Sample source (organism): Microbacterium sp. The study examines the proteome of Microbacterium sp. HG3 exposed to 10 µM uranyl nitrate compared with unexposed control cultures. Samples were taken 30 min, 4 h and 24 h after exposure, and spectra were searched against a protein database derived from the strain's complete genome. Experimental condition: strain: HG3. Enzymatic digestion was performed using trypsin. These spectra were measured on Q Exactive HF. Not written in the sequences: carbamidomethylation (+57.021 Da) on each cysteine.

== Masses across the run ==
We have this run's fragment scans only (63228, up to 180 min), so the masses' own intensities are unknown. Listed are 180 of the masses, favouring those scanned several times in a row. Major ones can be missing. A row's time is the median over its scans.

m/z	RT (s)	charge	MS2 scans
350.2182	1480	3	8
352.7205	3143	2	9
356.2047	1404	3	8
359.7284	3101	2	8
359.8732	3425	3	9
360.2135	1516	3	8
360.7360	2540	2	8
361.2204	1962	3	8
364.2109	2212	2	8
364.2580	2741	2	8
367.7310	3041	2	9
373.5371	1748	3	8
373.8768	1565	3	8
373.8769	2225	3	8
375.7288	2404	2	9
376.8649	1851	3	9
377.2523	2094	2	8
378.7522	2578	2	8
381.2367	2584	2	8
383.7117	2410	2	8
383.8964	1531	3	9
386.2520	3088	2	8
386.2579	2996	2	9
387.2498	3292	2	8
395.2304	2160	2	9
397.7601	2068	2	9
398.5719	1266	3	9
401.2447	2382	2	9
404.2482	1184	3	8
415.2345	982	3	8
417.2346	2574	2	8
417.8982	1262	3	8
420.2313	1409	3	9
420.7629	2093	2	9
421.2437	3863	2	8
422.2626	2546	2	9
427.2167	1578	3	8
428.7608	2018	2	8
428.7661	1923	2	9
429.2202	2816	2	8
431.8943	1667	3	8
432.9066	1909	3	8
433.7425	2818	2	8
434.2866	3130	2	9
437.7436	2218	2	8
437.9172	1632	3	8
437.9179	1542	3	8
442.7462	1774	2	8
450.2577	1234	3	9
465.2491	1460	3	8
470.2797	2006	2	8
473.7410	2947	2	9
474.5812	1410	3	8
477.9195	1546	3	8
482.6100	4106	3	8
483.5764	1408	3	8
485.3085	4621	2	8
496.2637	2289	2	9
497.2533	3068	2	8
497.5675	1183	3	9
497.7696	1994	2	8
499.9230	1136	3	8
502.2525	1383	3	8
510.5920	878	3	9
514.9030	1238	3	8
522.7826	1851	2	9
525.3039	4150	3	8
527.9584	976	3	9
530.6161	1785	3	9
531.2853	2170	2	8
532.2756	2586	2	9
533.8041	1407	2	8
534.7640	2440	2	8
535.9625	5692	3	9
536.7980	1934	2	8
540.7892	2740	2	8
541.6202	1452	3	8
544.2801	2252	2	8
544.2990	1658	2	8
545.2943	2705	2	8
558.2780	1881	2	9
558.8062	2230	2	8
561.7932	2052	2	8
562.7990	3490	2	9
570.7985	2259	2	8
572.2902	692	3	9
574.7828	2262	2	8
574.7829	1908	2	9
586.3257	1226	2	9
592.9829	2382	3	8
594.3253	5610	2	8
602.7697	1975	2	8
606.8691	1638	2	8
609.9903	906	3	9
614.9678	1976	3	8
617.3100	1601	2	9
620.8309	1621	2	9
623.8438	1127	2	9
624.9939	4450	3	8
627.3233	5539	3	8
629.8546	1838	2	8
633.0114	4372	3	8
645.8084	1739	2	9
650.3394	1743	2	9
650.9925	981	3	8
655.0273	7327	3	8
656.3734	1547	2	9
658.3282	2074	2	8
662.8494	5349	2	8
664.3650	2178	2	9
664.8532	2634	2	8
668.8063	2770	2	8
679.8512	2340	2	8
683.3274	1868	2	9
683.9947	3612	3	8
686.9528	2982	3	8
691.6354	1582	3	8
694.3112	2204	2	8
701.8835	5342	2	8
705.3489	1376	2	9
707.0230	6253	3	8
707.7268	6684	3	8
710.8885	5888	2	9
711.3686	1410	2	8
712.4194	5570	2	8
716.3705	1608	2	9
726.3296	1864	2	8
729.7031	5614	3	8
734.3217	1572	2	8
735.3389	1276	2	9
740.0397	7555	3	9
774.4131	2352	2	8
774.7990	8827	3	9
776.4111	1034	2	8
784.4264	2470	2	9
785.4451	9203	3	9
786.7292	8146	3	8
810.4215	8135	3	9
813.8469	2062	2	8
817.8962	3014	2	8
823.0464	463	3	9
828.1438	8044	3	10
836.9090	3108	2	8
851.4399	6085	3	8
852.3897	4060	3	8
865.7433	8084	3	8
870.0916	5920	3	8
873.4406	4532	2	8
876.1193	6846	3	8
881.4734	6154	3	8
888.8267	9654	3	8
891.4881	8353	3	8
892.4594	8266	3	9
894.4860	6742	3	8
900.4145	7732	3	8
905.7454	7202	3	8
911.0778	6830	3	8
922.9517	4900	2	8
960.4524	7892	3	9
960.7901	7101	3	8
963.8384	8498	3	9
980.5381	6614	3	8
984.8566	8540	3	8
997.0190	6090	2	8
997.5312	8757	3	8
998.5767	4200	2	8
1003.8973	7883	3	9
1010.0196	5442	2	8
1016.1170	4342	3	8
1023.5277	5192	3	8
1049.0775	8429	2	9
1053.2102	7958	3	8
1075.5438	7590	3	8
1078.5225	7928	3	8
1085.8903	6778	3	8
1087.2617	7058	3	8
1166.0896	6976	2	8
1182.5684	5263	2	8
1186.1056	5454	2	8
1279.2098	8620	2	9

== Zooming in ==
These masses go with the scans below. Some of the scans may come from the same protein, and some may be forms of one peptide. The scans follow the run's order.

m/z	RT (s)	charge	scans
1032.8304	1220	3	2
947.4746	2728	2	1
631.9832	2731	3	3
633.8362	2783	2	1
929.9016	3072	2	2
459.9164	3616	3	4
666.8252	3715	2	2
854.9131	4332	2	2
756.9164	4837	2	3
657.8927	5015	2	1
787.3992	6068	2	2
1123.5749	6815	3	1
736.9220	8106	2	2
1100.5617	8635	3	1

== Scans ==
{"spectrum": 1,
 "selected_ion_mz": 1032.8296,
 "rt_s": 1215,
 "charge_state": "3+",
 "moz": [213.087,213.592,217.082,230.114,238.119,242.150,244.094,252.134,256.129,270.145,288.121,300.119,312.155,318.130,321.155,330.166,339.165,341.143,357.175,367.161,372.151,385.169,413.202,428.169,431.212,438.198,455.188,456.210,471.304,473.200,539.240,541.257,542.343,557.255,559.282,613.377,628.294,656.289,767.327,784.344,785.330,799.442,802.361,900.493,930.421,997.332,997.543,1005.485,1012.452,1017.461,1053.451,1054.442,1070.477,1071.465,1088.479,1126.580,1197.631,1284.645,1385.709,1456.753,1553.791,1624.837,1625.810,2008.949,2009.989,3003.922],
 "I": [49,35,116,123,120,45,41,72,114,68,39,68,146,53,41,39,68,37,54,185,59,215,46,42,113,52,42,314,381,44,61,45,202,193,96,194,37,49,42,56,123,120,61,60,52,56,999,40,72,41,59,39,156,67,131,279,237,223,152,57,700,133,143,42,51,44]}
Ion assignments: -
Sequences that fit: unidentified

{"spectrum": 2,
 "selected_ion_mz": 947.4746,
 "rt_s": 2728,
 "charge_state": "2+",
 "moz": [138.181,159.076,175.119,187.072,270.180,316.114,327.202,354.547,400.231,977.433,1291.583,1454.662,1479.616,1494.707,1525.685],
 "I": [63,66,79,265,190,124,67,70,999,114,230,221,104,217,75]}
Ion assignments: 159.076 (int. GE-28); 175.119 (y1); 187.072 (int. GE); 270.180 (b3); 316.114 (int. GEE); 327.202 (int. GVVA); 400.231 (y3); 977.433 (y8); 1291.583 (y11); 1454.662 (y12); 1494.707 (b14); 1525.685 (y13)
Sequences that fit:
- LGVVAYGEKGEEFDPQR - 90%

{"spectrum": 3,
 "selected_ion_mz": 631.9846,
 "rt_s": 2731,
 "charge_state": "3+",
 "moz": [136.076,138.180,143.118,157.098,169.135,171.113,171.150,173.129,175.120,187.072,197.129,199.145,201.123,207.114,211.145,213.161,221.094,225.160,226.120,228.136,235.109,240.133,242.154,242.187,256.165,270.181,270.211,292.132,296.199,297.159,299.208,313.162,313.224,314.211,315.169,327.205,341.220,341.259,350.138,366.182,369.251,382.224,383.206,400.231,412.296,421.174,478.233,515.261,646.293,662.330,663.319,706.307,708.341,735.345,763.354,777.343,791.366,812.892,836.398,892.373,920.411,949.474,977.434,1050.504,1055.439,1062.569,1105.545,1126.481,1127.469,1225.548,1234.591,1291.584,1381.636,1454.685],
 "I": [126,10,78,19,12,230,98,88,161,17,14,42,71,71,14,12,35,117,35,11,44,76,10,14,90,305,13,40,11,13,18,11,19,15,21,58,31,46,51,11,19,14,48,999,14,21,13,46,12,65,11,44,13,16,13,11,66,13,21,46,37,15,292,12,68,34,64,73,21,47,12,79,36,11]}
The same neutral mass as scan 2, in a different charge state and at about the same time. The peaks in common include scan 2's b3, y1, y3, y8 and y11.
Ion assignments: 136.076 (Y immonium); 143.118 (a2); 157.098 (int. GV); 171.113 (b2); 171.150 (int. VV-28); 175.120 (y1); 187.072 (int. GE); 199.145 (int. VV); 207.114 (int. AY-28); 221.094 (int. YG); 226.120 (int. PQ); 235.109 (int. AY); 242.187 (a3); 256.165 (int. GVV); 270.181 (b3); 292.132 (int. AYG); 297.159 (int. GEK-18); 315.169 (int. GEK); 327.205 (int. GVVA); 341.259 (a4); 350.138 (int. YGE); 369.251 (b4); 382.224 (y3-18); 383.206 (y3-17); 400.231 (y3); 421.174 (int. AYGE); 478.233 (int. YGEK); 515.261 (y4); 646.293 (y11^2); 662.330 (y5); 763.354 (y13^2); 791.366 (y6); 812.892 (y14^2); 920.411 (y7); 977.434 (y8); 1105.545 (y9); 1234.591 (y10); 1291.584 (y11)
Sequences that fit:
- LGVVAYGEKGEEFDPQR - 99%

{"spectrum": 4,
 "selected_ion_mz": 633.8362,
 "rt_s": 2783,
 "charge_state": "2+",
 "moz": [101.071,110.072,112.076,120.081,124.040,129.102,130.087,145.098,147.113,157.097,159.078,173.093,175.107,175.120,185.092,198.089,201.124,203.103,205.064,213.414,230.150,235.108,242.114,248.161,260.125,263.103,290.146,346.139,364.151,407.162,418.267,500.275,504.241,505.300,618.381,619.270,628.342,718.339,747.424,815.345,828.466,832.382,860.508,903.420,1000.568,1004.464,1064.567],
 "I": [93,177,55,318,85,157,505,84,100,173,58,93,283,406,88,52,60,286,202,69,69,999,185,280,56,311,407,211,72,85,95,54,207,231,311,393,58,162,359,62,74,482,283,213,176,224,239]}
Ion assignments: 129.102 (y1-18); 130.087 (y1-17); 147.113 (y1); 175.107 (a2); 185.092 (b2-18); 203.103 (b2); 230.150 (y2-18); 242.114 (b3-18); 248.161 (y2); 260.125 (b3); 407.162 (b4); 418.267 (y4); 505.300 (y5); 618.381 (y6); 747.424 (y7); 860.508 (y8); 1000.568 (y10-64); 1064.567 (y10)
Sequences that fit:
- TTGM(+15.99)LELSGITK - 99%

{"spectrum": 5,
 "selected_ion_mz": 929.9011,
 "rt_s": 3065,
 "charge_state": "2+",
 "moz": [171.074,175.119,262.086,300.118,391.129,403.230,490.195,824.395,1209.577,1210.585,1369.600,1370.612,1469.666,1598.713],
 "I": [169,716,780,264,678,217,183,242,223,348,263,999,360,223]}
Ion assignments: 175.119 (y1); 262.086 (b2); 391.129 (b3); 403.230 (y3); 490.195 (b4); 1209.577 (y11); 1369.600 (y12)
Sequences that fit:
- TCEVCGETVAYADIDR - 90%
From: Non-homologous end joining protein Ku (ku, A0A4Y4B3F3, Microbacterium maritypicum)

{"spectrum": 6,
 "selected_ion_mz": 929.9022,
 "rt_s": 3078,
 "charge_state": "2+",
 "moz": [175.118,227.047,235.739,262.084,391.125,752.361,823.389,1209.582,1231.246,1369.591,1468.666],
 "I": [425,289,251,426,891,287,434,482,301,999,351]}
Same precursor as scan 5 and at about the same time. The peaks in common include scan 5's b2, b3, y1, y11 and y12.
Ion assignments: 175.118 (y1); 262.084 (b2); 391.125 (b3); 752.361 (y6); 823.389 (y7); 1209.582 (y11); 1369.591 (y12); 1468.666 (y13)
Sequences that fit:
- TCEVCGETVAYADIDR - 90%
From: Non-homologous end joining protein Ku (ku, A0A4Y4B3F3, Microbacterium maritypicum)

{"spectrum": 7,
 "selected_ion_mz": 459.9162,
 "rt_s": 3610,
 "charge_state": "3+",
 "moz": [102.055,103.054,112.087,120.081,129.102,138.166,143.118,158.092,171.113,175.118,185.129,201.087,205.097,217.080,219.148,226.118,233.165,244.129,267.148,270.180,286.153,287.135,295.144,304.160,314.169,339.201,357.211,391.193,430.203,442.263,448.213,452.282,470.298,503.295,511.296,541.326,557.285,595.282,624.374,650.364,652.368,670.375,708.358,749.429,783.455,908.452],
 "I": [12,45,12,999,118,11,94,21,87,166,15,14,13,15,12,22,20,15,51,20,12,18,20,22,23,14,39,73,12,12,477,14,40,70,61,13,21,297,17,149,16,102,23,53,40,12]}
Ion assignments: 102.055 (E immonium); 112.087 (R-17 immonium); 120.081 (F immonium); 158.092 (y1-17); 175.118 (y1); 185.129 (int. LA); 201.087 (int. AE); 205.097 (int. FG); 217.080 (int. SE); 244.129 (int. DK); 286.153 (y2-18); 287.135 (y2-17); 304.160 (y2); 314.169 (int. LAE); 339.201 (b3-18); 357.211 (b3); 391.193 (y3); 430.203 (y4-18); 442.263 (int. KLAE); 448.213 (y4); 452.282 (b4-18); 470.298 (b4); 541.326 (b5); 595.282 (y5); 652.368 (b6-18); 670.375 (b6); 708.358 (y6); 783.455 (b7); 908.452 (y8)
Sequences that fit:
- LDKLAEIFGSER - 99%

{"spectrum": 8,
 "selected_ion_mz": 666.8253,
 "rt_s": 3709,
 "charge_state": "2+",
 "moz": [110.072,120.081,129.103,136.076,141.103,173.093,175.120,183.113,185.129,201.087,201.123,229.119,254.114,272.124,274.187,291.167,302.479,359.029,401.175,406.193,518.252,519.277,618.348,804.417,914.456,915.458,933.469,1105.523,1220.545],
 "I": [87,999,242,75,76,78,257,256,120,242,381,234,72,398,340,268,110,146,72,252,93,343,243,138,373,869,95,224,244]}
Ion assignments: 120.081 (F immonium); 173.093 (a2); 175.120 (y1); 201.087 (b2); 254.114 (b3-18); 272.124 (b3); 274.187 (y2); 518.252 (y4); 914.456 (y8)
Sequences that fit:
- EAAFPALDEDVR - 99%
From: Non-homologous end joining protein Ku (ku, A0A4Y4B3F3, Microbacterium maritypicum)
Probable co-eluting peptide: LDGDEWVIDGSK/2 at m/z 667.32, with 229.119 (b2); 291.167 (y3); 406.193 (y4); 519.277 (y5); 618.348 (y6); 933.469 (y8); 1220.545 (y11)

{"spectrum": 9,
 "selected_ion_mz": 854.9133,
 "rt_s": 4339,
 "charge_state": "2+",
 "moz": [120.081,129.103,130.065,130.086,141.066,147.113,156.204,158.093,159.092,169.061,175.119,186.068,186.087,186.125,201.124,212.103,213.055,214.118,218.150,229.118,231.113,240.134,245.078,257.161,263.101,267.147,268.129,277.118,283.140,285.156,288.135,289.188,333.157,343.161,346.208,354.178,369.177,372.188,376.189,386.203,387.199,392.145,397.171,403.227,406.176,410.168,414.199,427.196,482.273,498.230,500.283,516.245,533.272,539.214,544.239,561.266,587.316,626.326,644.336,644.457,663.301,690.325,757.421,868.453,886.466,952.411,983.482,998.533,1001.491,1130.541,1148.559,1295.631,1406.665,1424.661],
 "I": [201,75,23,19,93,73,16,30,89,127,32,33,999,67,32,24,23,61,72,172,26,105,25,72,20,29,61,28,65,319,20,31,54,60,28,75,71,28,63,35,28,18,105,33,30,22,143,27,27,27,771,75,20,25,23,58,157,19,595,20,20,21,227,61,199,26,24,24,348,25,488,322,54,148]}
Ion assignments: 120.081 (F immonium); 129.103 (y1-18); 130.086 (y1-17); 147.113 (y1); 158.093 (a2); 169.061 (b2-17); 186.087 (b2); 186.125 (int. NV-28); 201.124 (y2-17); 212.103 (int. PGG); 214.118 (int. NV); 218.150 (y2); 229.118 (int. VE); 245.078 (int. DE); 257.161 (a3); 263.101 (int. FD); 267.147 (b3-18); 268.129 (b3-17); 277.118 (int. EF); 283.140 (int. PGGA); 285.156 (b3); 289.188 (y3); 343.161 (int. NVE); 346.208 (y4); 354.178 (int. PGGAA); 376.189 (int. VEF); 386.203 (y5-17); 392.145 (int. FDE); 397.171 (b4-17); 403.227 (y5); 410.168 (int. FFD); 414.199 (b4); 500.283 (y6); 533.272 (a5); 539.214 (int. EFFD); 544.239 (b5-17); 561.266 (b5); 587.316 (y7); 626.326 (y8-18); 644.336 (y8); 690.325 (b6-18); 757.421 (y9); 868.453 (y10-18); 886.466 (y10); 952.411 (b8); 983.482 (y11-18); 1001.491 (y11); 1130.541 (y12-18); 1148.559 (y12); 1295.631 (y13); 1406.665 (y14-18); 1424.661 (y14)
Sequences that fit:
- ANVEFFDEIGSPGGAAK - 99%
From: Ferredoxin (PWF71_11035, A0AAJ5SK14, Microbacterium maritypicum)

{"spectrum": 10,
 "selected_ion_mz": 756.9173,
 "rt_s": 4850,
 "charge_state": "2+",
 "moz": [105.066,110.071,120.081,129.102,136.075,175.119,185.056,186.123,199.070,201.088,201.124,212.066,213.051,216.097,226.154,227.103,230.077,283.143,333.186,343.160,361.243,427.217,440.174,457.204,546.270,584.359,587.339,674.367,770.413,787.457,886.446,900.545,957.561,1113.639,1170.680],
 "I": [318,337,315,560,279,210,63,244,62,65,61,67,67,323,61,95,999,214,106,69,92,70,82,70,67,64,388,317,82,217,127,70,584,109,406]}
Ion assignments: 129.102 (y1-18); 201.124 (int. LS); 212.066 (b2-18); 213.051 (b2-17); 227.103 (int. PE); 230.077 (b2); 343.160 (b3); 361.243 (y3); 427.217 (int. LSPE); 440.174 (b5-17); 457.204 (b5); 587.339 (y5); 674.367 (y6); 787.457 (y7); 900.545 (y8); 957.561 (y9); 1113.639 (y11); 1170.680 (y12)
Sequences that fit:
- DNIGGVGLLSPELTK - 99%

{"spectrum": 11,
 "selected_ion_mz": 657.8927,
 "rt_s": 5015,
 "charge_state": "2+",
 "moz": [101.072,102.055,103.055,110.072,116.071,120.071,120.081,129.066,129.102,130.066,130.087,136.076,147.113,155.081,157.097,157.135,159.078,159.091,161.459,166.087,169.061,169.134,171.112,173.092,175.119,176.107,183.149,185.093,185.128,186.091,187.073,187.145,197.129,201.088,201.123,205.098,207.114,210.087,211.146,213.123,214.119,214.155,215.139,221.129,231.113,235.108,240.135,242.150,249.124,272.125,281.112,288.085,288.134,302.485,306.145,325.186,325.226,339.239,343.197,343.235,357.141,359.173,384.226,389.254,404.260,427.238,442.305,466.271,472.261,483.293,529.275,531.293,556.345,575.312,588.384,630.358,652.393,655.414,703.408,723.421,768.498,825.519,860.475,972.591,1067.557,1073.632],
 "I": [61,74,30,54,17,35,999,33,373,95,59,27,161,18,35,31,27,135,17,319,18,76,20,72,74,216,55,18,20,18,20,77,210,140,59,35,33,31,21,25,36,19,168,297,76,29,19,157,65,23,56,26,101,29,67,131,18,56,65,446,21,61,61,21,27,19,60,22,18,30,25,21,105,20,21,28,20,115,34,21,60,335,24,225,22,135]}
Ion assignments: 101.072 (a2); 120.081 (F immonium); 129.066 (b2); 129.102 (y1-18); 130.087 (y1-17); 147.113 (y1); 157.135 (int. AL-28); 169.134 (int. VP-28); 171.112 (int. GL); 185.128 (int. AL); 187.145 (int. LT-28); 197.129 (int. VP); 205.098 (int. FG); 214.119 (int. VN); 214.155 (a3); 215.139 (int. LT); 221.129 (int. TF-28); 231.113 (int. TF-18); 242.150 (b3); 249.124 (int. TF); 288.134 (int. TFG-18); 306.145 (int. TFG); 325.186 (b4-18); 325.226 (y3-18); 343.197 (b4); 343.235 (y3); 384.226 (int. GLVN); 442.305 (y4); 472.261 (b5-18); 529.275 (b6-18); 556.345 (y5); 655.414 (y6); 768.498 (y7); 825.519 (y8); 972.591 (y9); 1073.632 (y10)
Sequences that fit:
- GALTFGLVNVPVK - 99%
From: Non-homologous end joining protein Ku (ku, A0A4Y4B3F3, Microbacterium maritypicum)

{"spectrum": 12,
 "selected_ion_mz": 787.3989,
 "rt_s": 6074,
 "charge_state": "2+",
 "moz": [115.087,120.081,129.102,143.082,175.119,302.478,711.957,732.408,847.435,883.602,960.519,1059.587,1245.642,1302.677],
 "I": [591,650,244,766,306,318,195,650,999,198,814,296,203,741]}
Ion assignments: 115.087 (a2); 143.082 (b2); 175.119 (y1); 732.408 (y6); 847.435 (y7); 960.519 (y8); 1059.587 (y9); 1245.642 (y11); 1302.677 (y12)
Sequences that fit:
- AAEGGEVIDLMEALR - 99%
From: Non-homologous end joining protein Ku (ku, A0A4Y4B3F3, Microbacterium maritypicum)

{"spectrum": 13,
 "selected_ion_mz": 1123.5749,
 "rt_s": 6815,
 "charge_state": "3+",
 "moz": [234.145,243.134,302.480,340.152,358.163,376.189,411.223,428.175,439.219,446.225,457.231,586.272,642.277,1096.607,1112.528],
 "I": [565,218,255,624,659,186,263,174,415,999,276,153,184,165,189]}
Ion assignments: 234.145 (y2); 243.134 (b2); 340.152 (b3-18); 358.163 (b3); 376.189 (int. VEF); 428.175 (int. PSDQ); 439.219 (b4-18); 446.225 (y4); 457.231 (b4); 642.277 (int. PSDQVD)
Sequences that fit:
- EIDVVEFVPSDQVDLLTLDKPYYLEPDSK as its M+2 isotope - 60%
- something else - 40%
From: Non-homologous end joining protein Ku (ku, A0A4Y4B3F3, Microbacterium maritypicum), if the peptide is right

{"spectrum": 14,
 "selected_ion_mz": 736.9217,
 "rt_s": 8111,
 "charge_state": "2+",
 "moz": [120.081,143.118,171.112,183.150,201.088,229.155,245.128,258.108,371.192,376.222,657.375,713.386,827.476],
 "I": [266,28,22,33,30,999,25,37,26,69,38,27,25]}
Ion assignments: 120.081 (F immonium); 143.118 (int. GI-28); 171.112 (int. GI); 201.088 (b2); 229.155 (y2); 245.128 (int. FP); 258.108 (b3); 371.192 (b4); 376.222 (y3); 713.386 (b8)
Sequences that fit:
- AEGIAVTAIATVFPL - 90%

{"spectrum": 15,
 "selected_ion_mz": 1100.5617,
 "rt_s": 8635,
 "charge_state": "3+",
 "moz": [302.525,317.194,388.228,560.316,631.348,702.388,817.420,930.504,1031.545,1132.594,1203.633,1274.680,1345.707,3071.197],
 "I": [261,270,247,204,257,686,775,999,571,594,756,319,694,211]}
Ion assignments: 317.194 (y3); 388.228 (y4); 560.316 (y6); 631.348 (y7); 702.388 (y8); 817.420 (y9); 930.504 (y10); 1031.545 (y11); 1132.594 (y12); 1203.633 (y13); 1274.680 (y14); 1345.707 (y15)
Sequences that fit:
- ALTGGLSSTATFTQFADATIAAATTLDAATAAAAR - 90%

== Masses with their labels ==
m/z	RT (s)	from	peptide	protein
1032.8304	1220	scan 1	unknown	-
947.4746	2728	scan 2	LGVVAYGEKGEEFDPQR	-
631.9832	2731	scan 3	LGVVAYGEKGEEFDPQR	-
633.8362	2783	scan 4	TTGM(+15.99)LELSGITK	-
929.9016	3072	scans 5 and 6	TCEVCGETVAYADIDR	Non-homologous end joining protein Ku (A0A4Y4B3F3)
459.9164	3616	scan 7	LDKLAEIFGSER	-
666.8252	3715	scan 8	EAAFPALDEDVR	Non-homologous end joining protein Ku (A0A4Y4B3F3)
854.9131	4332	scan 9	ANVEFFDEIGSPGGAAK	Ferredoxin (A0AAJ5SK14)
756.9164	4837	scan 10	DNIGGVGLLSPELTK	-
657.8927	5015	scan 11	GALTFGLVNVPVK	Non-homologous end joining protein Ku (A0A4Y4B3F3)
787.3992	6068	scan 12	AAEGGEVIDLMEALR	Non-homologous end joining protein Ku (A0A4Y4B3F3)
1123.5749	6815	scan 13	EIDVVEFVPSDQVDLLTLDKPYYLEPDSK as its M+2 isotope (uncertain)	Non-homologous end joining protein Ku (A0A4Y4B3F3), if the peptide is right
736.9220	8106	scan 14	AEGIAVTAIATVFPL	-
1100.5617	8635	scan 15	ALTGGLSSTATFTQFADATIAAATTLDAATAAAAR	-

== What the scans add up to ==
- Scans 5, 6, 8, 11 and 12: 4 peptides of Non-homologous end joining protein Ku (ku, A0A4Y4B3F3, Microbacterium maritypicum). These scans cover residues 12-24, 52-67, 175-186 and 245-259 of its 274 residues. Scan 13 may belong here too.